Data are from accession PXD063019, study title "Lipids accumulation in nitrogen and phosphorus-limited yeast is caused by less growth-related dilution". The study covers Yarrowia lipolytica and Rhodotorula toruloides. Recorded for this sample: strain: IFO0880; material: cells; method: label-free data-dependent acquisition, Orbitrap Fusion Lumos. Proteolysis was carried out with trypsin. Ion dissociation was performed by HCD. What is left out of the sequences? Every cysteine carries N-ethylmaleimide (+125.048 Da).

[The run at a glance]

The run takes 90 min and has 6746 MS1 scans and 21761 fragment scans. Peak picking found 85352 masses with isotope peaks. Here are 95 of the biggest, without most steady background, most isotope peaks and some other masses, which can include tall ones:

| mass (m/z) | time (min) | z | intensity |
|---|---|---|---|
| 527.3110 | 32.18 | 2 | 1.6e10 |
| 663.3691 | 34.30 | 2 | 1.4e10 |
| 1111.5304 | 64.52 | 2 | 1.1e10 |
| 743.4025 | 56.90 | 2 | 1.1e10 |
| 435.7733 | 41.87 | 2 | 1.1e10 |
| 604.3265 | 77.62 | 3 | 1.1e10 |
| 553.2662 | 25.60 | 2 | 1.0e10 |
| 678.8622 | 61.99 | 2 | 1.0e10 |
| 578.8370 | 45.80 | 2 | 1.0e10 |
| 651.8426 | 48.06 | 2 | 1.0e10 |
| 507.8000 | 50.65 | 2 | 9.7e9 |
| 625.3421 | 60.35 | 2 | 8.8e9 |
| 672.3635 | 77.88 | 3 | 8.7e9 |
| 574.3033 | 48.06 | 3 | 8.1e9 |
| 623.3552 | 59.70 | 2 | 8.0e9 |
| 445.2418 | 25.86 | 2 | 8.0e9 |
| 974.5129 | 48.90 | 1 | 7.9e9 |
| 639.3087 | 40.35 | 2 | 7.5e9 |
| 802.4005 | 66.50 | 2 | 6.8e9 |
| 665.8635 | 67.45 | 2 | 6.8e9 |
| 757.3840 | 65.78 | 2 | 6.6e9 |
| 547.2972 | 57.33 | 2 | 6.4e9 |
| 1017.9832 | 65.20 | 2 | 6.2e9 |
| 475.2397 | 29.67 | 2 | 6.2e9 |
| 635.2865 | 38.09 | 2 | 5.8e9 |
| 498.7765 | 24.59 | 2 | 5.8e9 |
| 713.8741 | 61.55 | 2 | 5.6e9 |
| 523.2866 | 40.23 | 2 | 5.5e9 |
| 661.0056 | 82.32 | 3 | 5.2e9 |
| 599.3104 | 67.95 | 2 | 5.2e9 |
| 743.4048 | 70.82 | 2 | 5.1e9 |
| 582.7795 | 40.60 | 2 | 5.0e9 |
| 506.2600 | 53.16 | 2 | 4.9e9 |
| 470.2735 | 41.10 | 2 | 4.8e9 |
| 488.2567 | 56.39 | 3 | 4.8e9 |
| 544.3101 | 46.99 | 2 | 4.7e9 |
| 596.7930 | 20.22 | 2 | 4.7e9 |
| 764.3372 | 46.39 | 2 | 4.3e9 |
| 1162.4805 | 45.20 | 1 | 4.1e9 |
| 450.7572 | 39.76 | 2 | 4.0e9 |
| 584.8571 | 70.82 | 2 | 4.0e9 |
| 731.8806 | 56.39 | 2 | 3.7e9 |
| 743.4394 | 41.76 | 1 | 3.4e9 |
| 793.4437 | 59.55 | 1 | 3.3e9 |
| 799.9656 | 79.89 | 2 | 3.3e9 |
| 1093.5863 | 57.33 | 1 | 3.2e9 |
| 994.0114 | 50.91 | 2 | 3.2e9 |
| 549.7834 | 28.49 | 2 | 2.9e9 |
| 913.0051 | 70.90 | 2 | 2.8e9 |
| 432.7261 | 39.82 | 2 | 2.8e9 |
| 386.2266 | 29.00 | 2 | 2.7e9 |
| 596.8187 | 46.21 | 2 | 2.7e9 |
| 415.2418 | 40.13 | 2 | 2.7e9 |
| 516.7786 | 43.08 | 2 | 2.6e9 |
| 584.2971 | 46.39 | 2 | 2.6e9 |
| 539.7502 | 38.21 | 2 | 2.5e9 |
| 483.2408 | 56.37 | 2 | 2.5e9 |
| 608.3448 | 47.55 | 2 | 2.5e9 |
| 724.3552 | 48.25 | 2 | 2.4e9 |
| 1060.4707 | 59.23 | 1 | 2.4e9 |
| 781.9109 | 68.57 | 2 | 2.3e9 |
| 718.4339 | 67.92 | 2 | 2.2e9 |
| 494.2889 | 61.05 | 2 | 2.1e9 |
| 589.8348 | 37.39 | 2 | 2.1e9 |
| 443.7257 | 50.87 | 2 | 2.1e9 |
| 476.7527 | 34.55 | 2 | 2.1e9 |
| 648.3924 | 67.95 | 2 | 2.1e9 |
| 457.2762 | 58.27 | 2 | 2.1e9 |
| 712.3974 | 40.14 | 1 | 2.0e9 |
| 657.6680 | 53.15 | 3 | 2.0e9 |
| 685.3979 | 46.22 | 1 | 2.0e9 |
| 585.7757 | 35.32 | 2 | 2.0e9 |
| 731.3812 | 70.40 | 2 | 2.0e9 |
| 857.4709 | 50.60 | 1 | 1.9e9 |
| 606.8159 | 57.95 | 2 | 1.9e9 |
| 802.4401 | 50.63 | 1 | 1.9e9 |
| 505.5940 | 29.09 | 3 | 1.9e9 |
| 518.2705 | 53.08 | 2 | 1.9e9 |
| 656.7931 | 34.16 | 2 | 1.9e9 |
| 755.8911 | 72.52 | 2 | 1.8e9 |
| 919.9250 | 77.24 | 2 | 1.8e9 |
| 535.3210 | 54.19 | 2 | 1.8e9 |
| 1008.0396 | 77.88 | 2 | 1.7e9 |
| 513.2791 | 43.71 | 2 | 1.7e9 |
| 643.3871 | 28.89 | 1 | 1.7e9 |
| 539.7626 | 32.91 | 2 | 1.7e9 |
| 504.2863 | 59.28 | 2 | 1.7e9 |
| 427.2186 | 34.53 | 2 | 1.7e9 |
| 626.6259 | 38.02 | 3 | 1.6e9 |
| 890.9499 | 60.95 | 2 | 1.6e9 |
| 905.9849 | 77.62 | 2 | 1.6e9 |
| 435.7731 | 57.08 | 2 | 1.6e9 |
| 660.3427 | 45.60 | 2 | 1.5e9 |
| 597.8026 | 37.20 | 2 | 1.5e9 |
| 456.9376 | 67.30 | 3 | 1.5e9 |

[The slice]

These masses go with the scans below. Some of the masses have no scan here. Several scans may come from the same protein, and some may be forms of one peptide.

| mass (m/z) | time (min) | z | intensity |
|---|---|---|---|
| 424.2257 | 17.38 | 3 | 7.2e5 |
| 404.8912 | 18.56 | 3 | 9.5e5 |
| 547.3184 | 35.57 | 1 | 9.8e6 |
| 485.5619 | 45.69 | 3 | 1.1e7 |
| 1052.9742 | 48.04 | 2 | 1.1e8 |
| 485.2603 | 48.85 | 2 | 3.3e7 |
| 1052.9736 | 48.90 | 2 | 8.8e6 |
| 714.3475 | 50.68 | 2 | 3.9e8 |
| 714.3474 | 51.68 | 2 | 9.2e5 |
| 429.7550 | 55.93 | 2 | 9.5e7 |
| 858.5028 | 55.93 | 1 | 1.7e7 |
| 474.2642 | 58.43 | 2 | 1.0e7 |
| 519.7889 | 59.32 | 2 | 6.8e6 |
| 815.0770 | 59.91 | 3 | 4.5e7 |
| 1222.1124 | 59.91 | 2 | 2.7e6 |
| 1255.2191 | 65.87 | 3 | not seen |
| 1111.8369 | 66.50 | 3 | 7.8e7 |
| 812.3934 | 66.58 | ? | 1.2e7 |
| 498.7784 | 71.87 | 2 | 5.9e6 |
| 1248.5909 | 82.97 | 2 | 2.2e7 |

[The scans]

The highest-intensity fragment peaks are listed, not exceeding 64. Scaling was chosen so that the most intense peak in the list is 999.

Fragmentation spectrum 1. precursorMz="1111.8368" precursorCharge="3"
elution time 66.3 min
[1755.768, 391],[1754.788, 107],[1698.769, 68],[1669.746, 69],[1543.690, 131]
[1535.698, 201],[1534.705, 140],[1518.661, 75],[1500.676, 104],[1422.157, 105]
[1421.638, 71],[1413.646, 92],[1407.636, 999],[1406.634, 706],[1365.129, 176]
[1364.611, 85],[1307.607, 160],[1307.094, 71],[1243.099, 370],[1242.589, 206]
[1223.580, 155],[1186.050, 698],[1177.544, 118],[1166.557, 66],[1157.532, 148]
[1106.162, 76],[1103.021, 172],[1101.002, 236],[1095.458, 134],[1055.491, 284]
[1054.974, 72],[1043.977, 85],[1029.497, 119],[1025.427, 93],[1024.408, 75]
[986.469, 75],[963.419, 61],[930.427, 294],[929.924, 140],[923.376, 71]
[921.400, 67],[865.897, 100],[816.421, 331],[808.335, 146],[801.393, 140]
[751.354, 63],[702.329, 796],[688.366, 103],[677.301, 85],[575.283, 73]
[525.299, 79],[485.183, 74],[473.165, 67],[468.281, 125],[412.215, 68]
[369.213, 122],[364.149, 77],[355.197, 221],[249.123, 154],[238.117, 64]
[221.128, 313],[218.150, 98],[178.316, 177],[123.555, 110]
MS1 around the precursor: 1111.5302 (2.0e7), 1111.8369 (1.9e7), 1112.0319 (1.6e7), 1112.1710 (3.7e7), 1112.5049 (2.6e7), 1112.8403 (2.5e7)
Matches:
1. TFDQNDELGLNDIQTENYGHVEVPEEEAK - high, 99%
From: BY PROTMAP: gi|472583625|gb|EMS21258.1| zinc finger, ZPR1-type protein [Rhodosporidium toruloides NP11] gi|647396987|emb|CDR39754.1| RHTO0S04e08724g1_1 [Rhodosporidium toruloides] (FGENESH: predicted gene_1.350, A0A0K3C4G0)
Interpreted peaks:
- y2, 218.15
- a2, 221.13
- b2, 249.12
- b3, 364.15
- int(PEEE), 485.18
- y10-17^2, 575.28
- y6, 702.33
- y7, 801.39
- y15^2, 865.90
- y16-17^2, 921.40
- y16^2, 929.92
- y8, 930.43
- b8, 963.42
- y17^2, 986.47
- y9, 1029.50
- y18^2, 1043.98
- y19^2, 1101.00
- prec-17^3, 1106.16
- y20^2, 1157.53
- y10, 1166.56
- y21-17^2, 1177.54
- y21^2, 1186.05
- y11, 1223.58
- y22^2, 1242.59
- y22^2 13C, 1243.10
- y23^2, 1307.09
- b23-18^2, 1307.61
- y24^2, 1364.61
- b24^2, 1365.13
- y25^2, 1421.64
- y13, 1500.68
- y27-17^2, 1534.71

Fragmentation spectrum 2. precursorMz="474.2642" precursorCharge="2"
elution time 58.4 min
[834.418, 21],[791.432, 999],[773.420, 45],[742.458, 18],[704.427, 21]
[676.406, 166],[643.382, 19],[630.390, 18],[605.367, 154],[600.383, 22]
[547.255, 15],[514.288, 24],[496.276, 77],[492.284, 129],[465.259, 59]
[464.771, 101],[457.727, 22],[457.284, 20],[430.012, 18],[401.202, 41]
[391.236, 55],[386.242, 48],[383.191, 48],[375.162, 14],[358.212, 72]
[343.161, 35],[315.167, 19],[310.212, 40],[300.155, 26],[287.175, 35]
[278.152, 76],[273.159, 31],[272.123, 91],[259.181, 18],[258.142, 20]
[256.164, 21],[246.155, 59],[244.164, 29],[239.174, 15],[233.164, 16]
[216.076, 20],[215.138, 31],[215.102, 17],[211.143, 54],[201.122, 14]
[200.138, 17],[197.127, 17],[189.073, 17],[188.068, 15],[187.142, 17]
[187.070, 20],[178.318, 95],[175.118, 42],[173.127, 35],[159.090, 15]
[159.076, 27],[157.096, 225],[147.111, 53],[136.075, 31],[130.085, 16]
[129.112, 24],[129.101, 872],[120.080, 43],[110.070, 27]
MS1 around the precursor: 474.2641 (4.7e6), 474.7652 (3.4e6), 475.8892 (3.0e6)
Matches:
1. GVDALTLMK - high, 99%
From: Aminopeptidase (FGENESH: predicted gene_1.624, A0A0K3C7F8)
Interpreted peaks:
- a2, 129.10
- y1-17, 130.09
- y1, 147.11
- b2, 157.10
- int(DA-28), 159.08
- int(DA), 187.07
- int(LT-28), 187.14
- int(LT-18), 197.13
- int(VD), 215.10
- int(LT), 215.14
- b3, 272.12
- y2, 278.15
- int(DAL), 300.16
- a4, 315.17
- b4, 343.16
- y3, 391.24
- int(DALT), 401.20
- prec-18^2, 465.26
- y4, 492.28
- y5, 605.37
- y6, 676.41
- y7-18, 773.42
- y7, 791.43

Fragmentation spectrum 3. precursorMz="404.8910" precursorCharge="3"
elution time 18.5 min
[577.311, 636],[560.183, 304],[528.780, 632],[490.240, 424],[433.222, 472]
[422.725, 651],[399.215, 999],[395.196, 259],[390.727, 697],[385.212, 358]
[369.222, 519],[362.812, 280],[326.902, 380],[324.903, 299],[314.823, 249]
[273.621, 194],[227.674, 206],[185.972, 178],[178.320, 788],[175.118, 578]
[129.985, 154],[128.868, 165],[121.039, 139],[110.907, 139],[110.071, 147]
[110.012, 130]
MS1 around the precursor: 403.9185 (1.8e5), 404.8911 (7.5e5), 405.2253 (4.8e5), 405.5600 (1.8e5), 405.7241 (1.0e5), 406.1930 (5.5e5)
Matches:
1. RFEGPTRPPR - medium, 80%
2. another sequence or form - very low, 20%
From: Proteophosphoglycan ppg4 (FGENESH: predicted gene_7.268, A0A0K3CHE0), if the peptide is right
Interpreted peaks:
- y1, 175.12
- y3, 369.22
- y7^2, 390.73
- prec-17^3, 399.22
- b7^2, 422.73
- b3, 433.22
- b4, 490.24
- y9^2, 528.78

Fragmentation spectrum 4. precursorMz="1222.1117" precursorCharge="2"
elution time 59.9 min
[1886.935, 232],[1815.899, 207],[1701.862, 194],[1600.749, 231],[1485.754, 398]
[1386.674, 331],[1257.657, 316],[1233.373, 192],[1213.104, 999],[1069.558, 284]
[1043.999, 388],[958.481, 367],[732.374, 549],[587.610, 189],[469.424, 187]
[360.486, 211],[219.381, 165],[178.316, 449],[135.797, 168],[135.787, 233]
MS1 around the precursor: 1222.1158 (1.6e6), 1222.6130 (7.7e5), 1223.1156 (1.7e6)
Matches:
1. VGTVSLANTDVESTSHLGAGGAFPR - fairly high, 90%
From: Aminopeptidase (FGENESH: predicted gene_1.624, A0A0K3C7F8)
Interpreted peaks:
- y8, 732.37
- b10, 958.48
- y21^2, 1044.00
- y11, 1069.56
- prec-18^2, 1213.10
- y13, 1257.66
- y14, 1386.67
- y15, 1485.75
- y16, 1600.75
- y19, 1886.94

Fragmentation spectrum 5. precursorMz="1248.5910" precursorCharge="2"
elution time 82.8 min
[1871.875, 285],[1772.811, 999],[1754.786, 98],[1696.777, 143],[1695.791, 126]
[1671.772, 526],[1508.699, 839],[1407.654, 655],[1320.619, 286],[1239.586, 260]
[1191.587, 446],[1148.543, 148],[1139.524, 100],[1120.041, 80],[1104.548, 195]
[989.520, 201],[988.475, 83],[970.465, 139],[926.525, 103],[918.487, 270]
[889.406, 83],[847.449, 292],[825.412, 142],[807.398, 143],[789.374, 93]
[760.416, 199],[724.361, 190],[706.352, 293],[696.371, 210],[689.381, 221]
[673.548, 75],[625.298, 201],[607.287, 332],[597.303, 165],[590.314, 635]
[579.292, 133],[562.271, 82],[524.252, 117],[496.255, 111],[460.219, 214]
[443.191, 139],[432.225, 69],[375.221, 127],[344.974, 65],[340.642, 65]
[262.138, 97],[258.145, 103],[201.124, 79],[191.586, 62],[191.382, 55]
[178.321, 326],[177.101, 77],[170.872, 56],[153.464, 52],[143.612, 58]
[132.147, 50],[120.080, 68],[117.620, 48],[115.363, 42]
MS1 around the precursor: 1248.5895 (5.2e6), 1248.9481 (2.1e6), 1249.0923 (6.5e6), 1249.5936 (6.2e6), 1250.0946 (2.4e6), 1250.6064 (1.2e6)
Matches:
1. SLGYGFVTYTSESDAASAVSQLDK - high, 99%
From: FGENESH: predicted gene_12.179 protein (FGENESH: predicted gene_12.179, A0A0K3CMF4)
Interpreted peaks:
- imm F, 120.08
- b2, 201.12
- b3, 258.15
- y2, 262.14
- y3, 375.22
- b5-18, 460.22
- y5, 590.31
- a6, 597.30
- b6-18, 607.29
- b6, 625.30
- y6, 689.38
- a7, 696.37
- b7-18, 706.35
- b7, 724.36
- y7, 760.42
- b8-18, 807.40
- b8, 825.41
- y8, 847.45
- y9, 918.49
- b9-18, 970.47
- b9, 988.48
- y10, 989.52
- y11, 1104.55
- y22-18^2, 1139.52
- y22^2, 1148.54
- y12, 1191.59
- prec-18^2, 1239.59
- y13, 1320.62
- y14, 1407.65
- y15, 1508.70
- y16, 1671.77
- y17-18, 1754.79
- y17, 1772.81
- y18, 1871.88

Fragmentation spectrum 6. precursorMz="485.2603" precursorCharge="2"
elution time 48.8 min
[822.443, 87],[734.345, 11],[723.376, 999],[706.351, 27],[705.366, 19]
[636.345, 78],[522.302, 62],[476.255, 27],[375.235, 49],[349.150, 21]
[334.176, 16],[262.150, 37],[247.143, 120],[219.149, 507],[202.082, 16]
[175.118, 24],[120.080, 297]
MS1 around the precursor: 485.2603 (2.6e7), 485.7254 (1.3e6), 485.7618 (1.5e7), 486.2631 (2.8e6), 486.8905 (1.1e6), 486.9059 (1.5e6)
Matches:
1. FVSNFISR - high, 99%
From: Ste24 endopeptidase (FGENESH: predicted gene_9.482, A0A0K3CLG8)
Interpreted peaks:
- imm F, 120.08
- y1, 175.12
- int(SN), 202.08
- a2, 219.15
- b2, 247.14
- y2, 262.15
- b3, 334.18
- int(SNF), 349.15
- y3, 375.24
- prec-18^2, 476.26
- y4, 522.30
- y5, 636.35
- y6-18, 705.37
- y6-17, 706.35
- y6, 723.38
- y7, 822.44

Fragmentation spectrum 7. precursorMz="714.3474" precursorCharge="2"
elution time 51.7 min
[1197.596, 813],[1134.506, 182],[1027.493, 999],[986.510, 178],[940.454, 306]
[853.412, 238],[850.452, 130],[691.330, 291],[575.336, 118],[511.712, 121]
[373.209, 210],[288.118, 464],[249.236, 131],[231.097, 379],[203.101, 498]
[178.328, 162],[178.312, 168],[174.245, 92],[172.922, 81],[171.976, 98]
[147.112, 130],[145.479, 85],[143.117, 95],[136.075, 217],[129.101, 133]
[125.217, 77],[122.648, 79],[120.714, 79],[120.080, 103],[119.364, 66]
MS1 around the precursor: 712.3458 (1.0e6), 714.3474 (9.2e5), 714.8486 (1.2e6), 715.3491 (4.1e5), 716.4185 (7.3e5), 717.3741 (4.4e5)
Matches:
1. TEGLSSYDVSLEK - high, 99%
From: RHTO0S05e09494g1_1 (RHTO0S_05e09494g, A0A061AUU8)
Interpreted peaks:
- y1-18, 129.10
- imm Y, 136.08
- y1, 147.11
- a2, 203.10
- b2, 231.10
- b3, 288.12
- y5, 575.34
- y8, 940.45
- y9, 1027.49
- y11, 1197.60

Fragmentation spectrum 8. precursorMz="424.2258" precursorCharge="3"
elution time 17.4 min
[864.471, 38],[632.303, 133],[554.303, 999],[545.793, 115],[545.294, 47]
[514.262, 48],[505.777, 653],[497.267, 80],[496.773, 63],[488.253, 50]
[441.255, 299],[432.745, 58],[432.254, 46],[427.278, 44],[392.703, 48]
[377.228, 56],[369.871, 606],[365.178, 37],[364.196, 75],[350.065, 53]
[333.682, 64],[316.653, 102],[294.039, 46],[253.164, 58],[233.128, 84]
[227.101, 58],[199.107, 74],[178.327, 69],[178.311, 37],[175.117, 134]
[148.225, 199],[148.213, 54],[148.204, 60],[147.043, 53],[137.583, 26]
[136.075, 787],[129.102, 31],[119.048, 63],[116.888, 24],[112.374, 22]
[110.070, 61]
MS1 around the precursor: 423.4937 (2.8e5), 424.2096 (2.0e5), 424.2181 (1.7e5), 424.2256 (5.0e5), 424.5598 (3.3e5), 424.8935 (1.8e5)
Matches:
1. YPEQTAHLRR - fairly high, 95%
From: Transcription factor IIIC 90kDa subunit N-terminal domain-containing protein (AAT19DRAFT_8812, A0A2T0AIC3)
Interpreted peaks:
- imm H, 110.07
- imm Y, 136.08
- y1, 175.12
- int(PE-28), 199.11
- int(PE), 227.10
- a2, 233.13
- y9^3, 369.87
- y6^2, 377.23
- y3-17, 427.28
- y7-18^2, 432.25
- y7-17^2, 432.75
- y7^2, 441.26
- y8-18^2, 496.77
- y8-17^2, 497.27
- y8^2, 505.78
- y9-18^2, 545.29
- y9-17^2, 545.79
- y9^2, 554.30
- y7-17, 864.47

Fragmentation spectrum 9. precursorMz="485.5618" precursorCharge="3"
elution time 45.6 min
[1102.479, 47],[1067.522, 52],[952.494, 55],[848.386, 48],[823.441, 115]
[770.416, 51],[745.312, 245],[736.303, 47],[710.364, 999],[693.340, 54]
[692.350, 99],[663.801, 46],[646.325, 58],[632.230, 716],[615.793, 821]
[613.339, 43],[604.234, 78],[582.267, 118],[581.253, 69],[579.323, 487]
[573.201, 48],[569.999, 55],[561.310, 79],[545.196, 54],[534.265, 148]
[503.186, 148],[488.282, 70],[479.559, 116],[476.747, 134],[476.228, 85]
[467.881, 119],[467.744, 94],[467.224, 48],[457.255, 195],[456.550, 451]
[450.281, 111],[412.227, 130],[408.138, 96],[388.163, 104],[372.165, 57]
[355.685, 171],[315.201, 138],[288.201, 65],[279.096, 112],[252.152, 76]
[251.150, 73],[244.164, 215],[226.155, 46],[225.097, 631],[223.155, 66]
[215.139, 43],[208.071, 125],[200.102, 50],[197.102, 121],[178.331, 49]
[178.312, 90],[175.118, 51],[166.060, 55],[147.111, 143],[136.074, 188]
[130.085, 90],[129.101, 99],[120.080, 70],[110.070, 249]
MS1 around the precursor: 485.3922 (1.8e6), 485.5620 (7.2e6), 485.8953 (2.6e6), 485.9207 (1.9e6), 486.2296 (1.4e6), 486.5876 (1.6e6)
Matches:
1. SHYDEIMERFK - high, 99%
From: Aminopeptidase (FGENESH: predicted gene_1.624, A0A0K3C7F8)
Interpreted peaks:
- imm H, 110.07
- imm F, 120.08
- y1-18, 129.10
- y1-17, 130.09
- imm Y, 136.07
- y1, 147.11
- a2, 197.10
- b2, 225.10
- int(YD), 279.10
- y5^2, 355.69
- b3, 388.16
- int(YDE), 408.14
- y6^2, 412.23
- y3, 450.28
- y10^3, 456.55
- y7-18^2, 467.74
- y7^2, 476.75
- prec-18^3, 479.56
- b4, 503.19
- y8^2, 534.27
- int(HYDE), 545.20
- y4-18, 561.31
- y4, 579.32
- b9^2, 581.25
- a5, 604.23
- y9^2, 615.79
- b5, 632.23
- y5-18, 692.35
- y5-17, 693.34
- y5, 710.36
- b6, 745.31
- y6, 823.44
- y7, 952.49
- y8, 1067.52

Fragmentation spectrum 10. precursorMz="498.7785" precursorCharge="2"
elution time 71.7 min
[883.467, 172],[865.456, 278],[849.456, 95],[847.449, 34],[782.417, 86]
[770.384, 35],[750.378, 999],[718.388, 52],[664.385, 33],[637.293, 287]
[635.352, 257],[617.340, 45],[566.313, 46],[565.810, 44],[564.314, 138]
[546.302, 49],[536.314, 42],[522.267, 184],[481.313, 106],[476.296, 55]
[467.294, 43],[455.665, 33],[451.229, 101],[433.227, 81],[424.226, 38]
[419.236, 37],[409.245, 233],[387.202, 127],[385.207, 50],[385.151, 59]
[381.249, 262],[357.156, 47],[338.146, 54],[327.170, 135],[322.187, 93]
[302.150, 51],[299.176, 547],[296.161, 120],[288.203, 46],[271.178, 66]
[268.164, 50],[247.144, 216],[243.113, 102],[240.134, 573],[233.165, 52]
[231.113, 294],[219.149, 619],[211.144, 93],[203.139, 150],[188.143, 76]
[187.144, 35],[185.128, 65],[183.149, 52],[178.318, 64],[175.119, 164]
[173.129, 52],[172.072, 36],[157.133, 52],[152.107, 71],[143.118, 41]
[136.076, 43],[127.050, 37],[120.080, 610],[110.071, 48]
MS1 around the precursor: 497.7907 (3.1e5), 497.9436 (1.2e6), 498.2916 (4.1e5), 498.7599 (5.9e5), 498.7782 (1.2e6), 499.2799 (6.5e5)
Matches: no confident match

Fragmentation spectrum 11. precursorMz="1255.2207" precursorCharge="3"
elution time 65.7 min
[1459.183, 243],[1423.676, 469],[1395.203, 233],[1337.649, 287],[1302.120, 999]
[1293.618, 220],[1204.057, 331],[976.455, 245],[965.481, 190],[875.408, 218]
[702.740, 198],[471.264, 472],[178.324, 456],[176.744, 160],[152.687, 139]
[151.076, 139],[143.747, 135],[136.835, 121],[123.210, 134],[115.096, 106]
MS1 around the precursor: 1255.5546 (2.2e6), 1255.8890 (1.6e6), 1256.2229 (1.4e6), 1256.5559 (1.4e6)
Matches:
1. NDEETEEAGDAPVGNNAVSDAADQLANTHLEDGAAPR - low, 60%
2. another sequence or form - low, 40%
From: FGENESH: predicted gene_12.179 protein (FGENESH: predicted gene_12.179, A0A0K3CMF4), if the peptide is right
Interpreted peaks:
- y5, 471.26
- y9, 965.48
- y19^2, 976.46
- y24^2, 1204.06
- y26-17^2, 1293.62
- y26^2, 1302.12
- y27^2, 1337.65
- y29^2, 1423.68
- y30^2, 1459.18

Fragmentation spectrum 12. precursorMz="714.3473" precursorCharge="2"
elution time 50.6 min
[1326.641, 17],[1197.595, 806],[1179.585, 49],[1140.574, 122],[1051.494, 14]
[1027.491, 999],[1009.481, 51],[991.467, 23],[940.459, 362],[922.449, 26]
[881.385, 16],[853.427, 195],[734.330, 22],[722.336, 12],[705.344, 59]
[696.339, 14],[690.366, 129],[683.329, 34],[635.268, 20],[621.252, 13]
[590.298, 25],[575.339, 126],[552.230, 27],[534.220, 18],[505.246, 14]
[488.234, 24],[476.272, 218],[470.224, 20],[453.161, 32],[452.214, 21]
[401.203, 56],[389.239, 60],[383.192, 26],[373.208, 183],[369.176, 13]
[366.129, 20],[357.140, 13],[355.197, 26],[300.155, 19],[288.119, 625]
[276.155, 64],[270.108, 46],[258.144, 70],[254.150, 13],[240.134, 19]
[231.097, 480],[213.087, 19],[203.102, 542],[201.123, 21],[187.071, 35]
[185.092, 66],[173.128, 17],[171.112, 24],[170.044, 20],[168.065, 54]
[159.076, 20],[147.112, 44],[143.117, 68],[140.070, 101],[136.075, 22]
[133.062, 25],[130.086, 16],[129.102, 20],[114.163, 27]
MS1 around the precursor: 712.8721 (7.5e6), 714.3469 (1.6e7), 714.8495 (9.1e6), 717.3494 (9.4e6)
Same precursor as scan 7. Shared peaks include that scan's b2, b3, y1, y5, y8, y9 and y11.
Matches:
1. TEGLSSYDVSLEK - high, 99%
From: RHTO0S05e09494g1_1 (RHTO0S_05e09494g, A0A061AUU8)
Interpreted peaks:
- y1-18, 129.10
- y1-17, 130.09
- imm Y, 136.08
- int(GL-28), 143.12
- y1, 147.11
- int(EG-28), 159.08
- int(GL), 171.11
- int(LS-28), 173.13
- int(EG), 187.07
- int(LS), 201.12
- a2, 203.10
- b2-18, 213.09
- b2, 231.10
- y2-18, 258.14
- b3-18, 270.11
- y2, 276.16
- b3, 288.12
- int(EGL), 300.16
- int(SYD), 366.13
- a4, 373.21
- b4-18, 383.19
- y3, 389.24
- b4, 401.20
- int(SSYD), 453.16
- b5-18, 470.22
- y4, 476.27
- b5, 488.23
- y9-18^2, 505.25
- y5, 575.34
- y11-18^2, 590.30
- y6, 690.37
- prec-18^2, 705.34
- y7, 853.43
- y8-18, 922.45
- y8, 940.46
- y9-18, 1009.48
- y9, 1027.49
- y10, 1140.57
- y11-18, 1179.59
- y11, 1197.60
- y12, 1326.64

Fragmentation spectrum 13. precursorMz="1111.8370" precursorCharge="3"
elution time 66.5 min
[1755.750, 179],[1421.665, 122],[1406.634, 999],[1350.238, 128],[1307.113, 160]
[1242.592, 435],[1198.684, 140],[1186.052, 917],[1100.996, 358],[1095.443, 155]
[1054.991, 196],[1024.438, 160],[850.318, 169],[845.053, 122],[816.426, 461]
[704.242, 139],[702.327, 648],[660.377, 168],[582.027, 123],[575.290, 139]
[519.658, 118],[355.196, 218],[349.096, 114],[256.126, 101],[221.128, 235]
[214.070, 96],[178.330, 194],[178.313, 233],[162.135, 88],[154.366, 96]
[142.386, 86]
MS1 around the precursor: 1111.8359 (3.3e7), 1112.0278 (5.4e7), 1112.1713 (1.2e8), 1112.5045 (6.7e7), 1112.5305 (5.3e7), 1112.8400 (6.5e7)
The same precursor as scan 1 and at about the same time. Shared peaks include scan 1's y6, y19^2, y21^2, y22^2 and y23^2.
Matches:
1. TFDQNDELGLNDIQTENYGHVEVPEEEAK - low, 60%
2. another sequence or form - low, 40%
From: BY PROTMAP: gi|472583625|gb|EMS21258.1| zinc finger, ZPR1-type protein [Rhodosporidium toruloides NP11] gi|647396987|emb|CDR39754.1| RHTO0S04e08724g1_1 [Rhodosporidium toruloides] (FGENESH: predicted gene_1.350, A0A0K3C4G0), if the peptide is right
Interpreted peaks:
- a2, 221.13
- y6, 702.33
- b6-17, 704.24
- b7, 850.32
- y19^2, 1101.00
- y21^2, 1186.05
- y22^2, 1242.59
- y23^2, 1307.11

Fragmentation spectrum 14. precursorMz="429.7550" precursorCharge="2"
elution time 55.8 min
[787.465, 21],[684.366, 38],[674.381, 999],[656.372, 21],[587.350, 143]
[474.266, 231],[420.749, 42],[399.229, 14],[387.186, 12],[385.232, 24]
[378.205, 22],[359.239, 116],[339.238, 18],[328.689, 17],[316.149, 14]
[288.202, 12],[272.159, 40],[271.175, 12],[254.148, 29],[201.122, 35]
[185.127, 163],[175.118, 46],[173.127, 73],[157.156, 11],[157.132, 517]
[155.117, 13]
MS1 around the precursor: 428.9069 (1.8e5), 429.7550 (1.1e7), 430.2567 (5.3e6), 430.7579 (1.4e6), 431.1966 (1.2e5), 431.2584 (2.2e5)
Matches:
1. ALSLDALR - high, 99%
From: Aminopeptidase (FGENESH: predicted gene_1.624, A0A0K3C7F8)
Interpreted peaks:
- a2, 157.13
- int(LS-28), 173.13
- y1, 175.12
- b2, 185.13
- int(LS), 201.12
- b3-18, 254.15
- y2-17, 271.18
- b3, 272.16
- y2, 288.20
- int(SLD), 316.15
- y6-18^2, 328.69
- y3, 359.24
- y7-18^2, 385.23
- int(SLDA), 387.19
- prec-18^2, 420.75
- y4, 474.27
- y5, 587.35
- y6-18, 656.37
- y6, 674.38
- y7, 787.47

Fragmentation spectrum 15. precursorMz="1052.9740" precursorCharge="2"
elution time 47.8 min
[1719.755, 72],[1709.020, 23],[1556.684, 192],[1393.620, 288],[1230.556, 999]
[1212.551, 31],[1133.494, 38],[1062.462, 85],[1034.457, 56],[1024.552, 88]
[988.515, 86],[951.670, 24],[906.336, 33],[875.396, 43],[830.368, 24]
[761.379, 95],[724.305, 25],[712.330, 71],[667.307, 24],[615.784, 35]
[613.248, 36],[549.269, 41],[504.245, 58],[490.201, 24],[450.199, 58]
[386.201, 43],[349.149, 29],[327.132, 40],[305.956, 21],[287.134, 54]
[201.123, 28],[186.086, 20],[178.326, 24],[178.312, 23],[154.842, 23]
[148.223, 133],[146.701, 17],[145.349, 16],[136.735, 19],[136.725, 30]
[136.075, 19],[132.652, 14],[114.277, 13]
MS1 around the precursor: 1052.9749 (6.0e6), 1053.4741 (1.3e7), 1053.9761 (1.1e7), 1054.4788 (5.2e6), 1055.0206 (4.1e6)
Matches:
1. VTGQYYYPAGEDGTEGELR - fairly high, 90%
From: Tubulin-tyrosine ligase (Rt10032_c01g0441, A0A511KAC9)
Interpreted peaks:
- imm Y, 136.08
- int(GQ), 186.09
- b2, 201.12
- int(TGQ), 287.13
- int(YY), 327.13
- int(GQY), 349.15
- b4, 386.20
- int(TGQY), 450.20
- b5, 549.27
- y12^2, 615.78
- b6, 712.33
- y7, 761.38
- b7, 875.40
- y10, 1062.46
- y11, 1133.49
- y12-18, 1212.55
- y12, 1230.56
- y13, 1393.62
- y14, 1556.68
- y15, 1719.76

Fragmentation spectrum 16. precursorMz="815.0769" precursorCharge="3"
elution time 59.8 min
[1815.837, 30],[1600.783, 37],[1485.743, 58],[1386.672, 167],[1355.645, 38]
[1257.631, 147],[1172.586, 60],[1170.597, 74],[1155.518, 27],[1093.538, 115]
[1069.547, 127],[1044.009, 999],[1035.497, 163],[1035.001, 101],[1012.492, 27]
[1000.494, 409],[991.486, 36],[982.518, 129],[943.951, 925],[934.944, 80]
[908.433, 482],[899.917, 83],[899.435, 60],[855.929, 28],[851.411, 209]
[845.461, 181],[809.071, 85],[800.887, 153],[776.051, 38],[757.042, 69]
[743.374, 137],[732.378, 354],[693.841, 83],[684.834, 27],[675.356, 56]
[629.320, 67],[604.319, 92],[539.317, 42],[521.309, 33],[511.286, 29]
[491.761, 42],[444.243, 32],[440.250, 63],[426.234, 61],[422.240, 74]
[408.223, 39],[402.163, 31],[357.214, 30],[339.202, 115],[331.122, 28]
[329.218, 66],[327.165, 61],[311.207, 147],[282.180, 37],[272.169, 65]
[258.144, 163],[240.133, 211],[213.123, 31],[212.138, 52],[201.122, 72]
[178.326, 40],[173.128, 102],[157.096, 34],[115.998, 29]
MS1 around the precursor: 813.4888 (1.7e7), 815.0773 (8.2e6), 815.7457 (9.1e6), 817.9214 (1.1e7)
Same neutral mass as scan 4, at another charge and at about the same time. The peaks in common include that scan's y8, y11, y13, y14, y15 and y21^2.
Matches:
1. VGTVSLANTDVESTSHLGAGGAFPR - high, 99%
From: Aminopeptidase (FGENESH: predicted gene_1.624, A0A0K3C7F8)
Interpreted peaks:
- b2, 157.10
- int(TV-28), 173.13
- int(TV), 201.12
- b3-18, 240.13
- b3, 258.14
- y2, 272.17
- a4, 329.22
- int(NTD), 331.12
- b4-18, 339.20
- b4, 357.21
- int(ANTD), 402.16
- b5-18, 426.23
- b5, 444.24
- y10^2, 491.76
- b6-18, 539.32
- y6, 604.32
- y13^2, 629.32
- y7, 675.36
- y14-18^2, 684.83
- y14^2, 693.84
- y8, 732.38
- y15^2, 743.37
- y16^2, 800.89
- prec-18^3, 809.07
- y9, 845.46
- y17^2, 851.41
- y18-18^2, 899.44
- y18-17^2, 899.92
- y18^2, 908.43
- y19-18^2, 934.94
- y19^2, 943.95
- y10, 982.52
- y20-18^2, 991.49
- y20^2, 1000.49
- y21-18^2, 1035.00
- y21-17^2, 1035.50
- y21^2, 1044.01
- y11, 1069.55
- y22^2, 1093.54
- y12, 1170.60
- y24^2, 1172.59
- y13, 1257.63
- y14, 1386.67
- y15, 1485.74

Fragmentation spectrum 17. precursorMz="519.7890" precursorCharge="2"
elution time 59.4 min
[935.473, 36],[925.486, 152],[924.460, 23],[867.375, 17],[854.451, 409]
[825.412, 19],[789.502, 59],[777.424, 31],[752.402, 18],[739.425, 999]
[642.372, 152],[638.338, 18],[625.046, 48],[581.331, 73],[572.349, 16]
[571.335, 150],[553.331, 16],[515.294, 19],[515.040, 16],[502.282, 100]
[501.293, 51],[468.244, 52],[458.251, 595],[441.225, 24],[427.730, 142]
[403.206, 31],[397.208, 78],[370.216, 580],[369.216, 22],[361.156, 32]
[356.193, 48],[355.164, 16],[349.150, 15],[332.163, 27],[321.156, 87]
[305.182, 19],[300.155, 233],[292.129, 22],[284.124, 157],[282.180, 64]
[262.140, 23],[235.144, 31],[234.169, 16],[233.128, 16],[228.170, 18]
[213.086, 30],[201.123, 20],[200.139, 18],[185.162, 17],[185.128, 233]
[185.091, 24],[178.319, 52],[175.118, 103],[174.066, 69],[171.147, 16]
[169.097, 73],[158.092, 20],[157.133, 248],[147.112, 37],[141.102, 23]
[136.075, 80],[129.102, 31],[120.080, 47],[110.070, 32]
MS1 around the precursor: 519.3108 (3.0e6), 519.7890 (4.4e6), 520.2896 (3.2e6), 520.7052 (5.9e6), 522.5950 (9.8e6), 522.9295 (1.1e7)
Matches:
1. LADPAIPWR - high, 99%
From: Ste24 endopeptidase (FGENESH: predicted gene_9.482, A0A0K3CLG8)
Interpreted peaks:
- int(PA-28), 141.10
- a2, 157.13
- y1-17, 158.09
- int(PA), 169.10
- y1, 175.12
- int(DP-28), 185.09
- b2, 185.13
- int(DP), 213.09
- int(PAI), 282.18
- int(ADP), 284.12
- b3, 300.16
- a4, 369.22
- y6^2, 370.22
- b4, 397.21
- y7^2, 427.73
- y3-17, 441.23
- y3, 458.25
- b5, 468.24
- a6, 553.33
- y4, 571.34
- b6, 581.33
- y5, 642.37
- y6, 739.43
- y7, 854.45
- y8, 925.49

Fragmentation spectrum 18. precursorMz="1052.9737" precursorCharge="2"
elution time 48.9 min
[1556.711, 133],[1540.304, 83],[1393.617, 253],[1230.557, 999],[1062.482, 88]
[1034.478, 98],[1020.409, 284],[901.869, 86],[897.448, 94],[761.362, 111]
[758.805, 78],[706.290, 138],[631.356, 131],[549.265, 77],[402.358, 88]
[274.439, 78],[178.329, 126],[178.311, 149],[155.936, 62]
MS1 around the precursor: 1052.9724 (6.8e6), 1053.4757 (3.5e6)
The same precursor as scan 15. The peaks in common include scan 15's b5, y12 and y13.
Matches:
1. VTGQYYYPAGEDGTEGELR - low, 60%
2. another sequence or form - low, 40%
From: Tubulin-tyrosine ligase (Rt10032_c01g0441, A0A511KAC9), if the peptide is right
Interpreted peaks:
- b5, 549.27
- y12, 1230.56
- y13, 1393.62

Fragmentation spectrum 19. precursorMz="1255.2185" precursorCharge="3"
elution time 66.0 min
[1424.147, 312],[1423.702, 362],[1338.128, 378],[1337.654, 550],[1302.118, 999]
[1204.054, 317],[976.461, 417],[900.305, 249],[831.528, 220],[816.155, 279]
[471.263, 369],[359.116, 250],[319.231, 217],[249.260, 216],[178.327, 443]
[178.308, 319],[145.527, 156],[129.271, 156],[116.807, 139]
Matches:
1. NDEETEEAGDAPVGNNAVSDAADQLANTHLEDGAAPR - low, 60%
2. another sequence or form - low, 40%
From: FGENESH: predicted gene_12.179 protein (FGENESH: predicted gene_12.179, A0A0K3CMF4), if the peptide is right
Interpreted peaks:
- b3, 359.12
- y5, 471.26
- b8-18, 900.31
- y19^2, 976.46
- y24^2, 1204.05
- y26^2, 1302.12

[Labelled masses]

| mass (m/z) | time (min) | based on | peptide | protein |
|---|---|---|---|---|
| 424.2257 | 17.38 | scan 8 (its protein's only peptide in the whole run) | YPEQTAHLRR | Transcription factor IIIC 90kDa subunit N-terminal domain-containing protein (A0A2T0AIC3) (rests on one peptide) |
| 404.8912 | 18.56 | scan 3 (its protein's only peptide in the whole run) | RFEGPTRPPR (uncertain) | Proteophosphoglycan ppg4 (A0A0K3CHE0), if the peptide is right (rests on one peptide) |
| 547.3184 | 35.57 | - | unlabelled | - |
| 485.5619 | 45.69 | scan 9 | SHYDEIMERFK | Aminopeptidase (A0A0K3C7F8) |
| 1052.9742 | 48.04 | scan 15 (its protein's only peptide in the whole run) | VTGQYYYPAGEDGTEGELR | Tubulin-tyrosine ligase (A0A511KAC9) (rests on one peptide) |
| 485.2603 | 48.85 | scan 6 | FVSNFISR | Ste24 endopeptidase (A0A0K3CLG8) |
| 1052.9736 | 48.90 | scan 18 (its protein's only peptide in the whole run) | VTGQYYYPAGEDGTEGELR (uncertain) | Tubulin-tyrosine ligase (A0A511KAC9), if the peptide is right (rests on one peptide) |
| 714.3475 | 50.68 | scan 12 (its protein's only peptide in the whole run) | TEGLSSYDVSLEK | RHTO0S05e09494g1_1 (A0A061AUU8) (rests on one peptide) |
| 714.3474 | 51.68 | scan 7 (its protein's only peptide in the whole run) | TEGLSSYDVSLEK | RHTO0S05e09494g1_1 (A0A061AUU8) (rests on one peptide) |
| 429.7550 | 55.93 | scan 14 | ALSLDALR | Aminopeptidase (A0A0K3C7F8) |
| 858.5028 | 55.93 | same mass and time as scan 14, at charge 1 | ALSLDALR | Aminopeptidase (A0A0K3C7F8) |
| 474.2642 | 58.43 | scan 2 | GVDALTLMK | Aminopeptidase (A0A0K3C7F8) |
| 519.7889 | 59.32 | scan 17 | LADPAIPWR | Ste24 endopeptidase (A0A0K3CLG8) |
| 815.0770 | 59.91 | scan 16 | VGTVSLANTDVESTSHLGAGGAFPR | Aminopeptidase (A0A0K3C7F8) |
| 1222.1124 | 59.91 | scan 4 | VGTVSLANTDVESTSHLGAGGAFPR | Aminopeptidase (A0A0K3C7F8) |
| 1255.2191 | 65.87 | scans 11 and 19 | NDEETEEAGDAPVGNNAVSDAADQLANTHLEDGAAPR (uncertain) | FGENESH: predicted gene_12.179 protein (A0A0K3CMF4), if the peptide is right |
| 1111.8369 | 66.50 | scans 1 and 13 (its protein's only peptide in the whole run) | TFDQNDELGLNDIQTENYGHVEVPEEEAK | BY PROTMAP: gi|472583625|gb|EMS21258.1| zinc finger, ZPR1-type protein [Rhodosporidium toruloides NP11] gi|647396987|emb|CDR39754.1| RHTO0S04e08724g1_1 [Rhodosporidium toruloides] (A0A0K3C4G0) (rests on one peptide) |
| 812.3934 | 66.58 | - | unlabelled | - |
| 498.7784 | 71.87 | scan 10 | unlabelled | - |
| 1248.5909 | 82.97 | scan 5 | SLGYGFVTYTSESDAASAVSQLDK | FGENESH: predicted gene_12.179 protein (A0A0K3CMF4) |

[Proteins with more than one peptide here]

- Scans 2, 4, 9, 14 and 16: 4 peptides of Aminopeptidase (FGENESH: predicted gene_1.624, A0A0K3C7F8). These scans cover residues 173-197, 424-431, 504-512 and 855-865 of its 938 residues.
- Scans 6 and 17: 2 peptides of Ste24 endopeptidase (FGENESH: predicted gene_9.482, A0A0K3CLG8). These scans cover residues 12-20 and 432-439 of its 510 residues.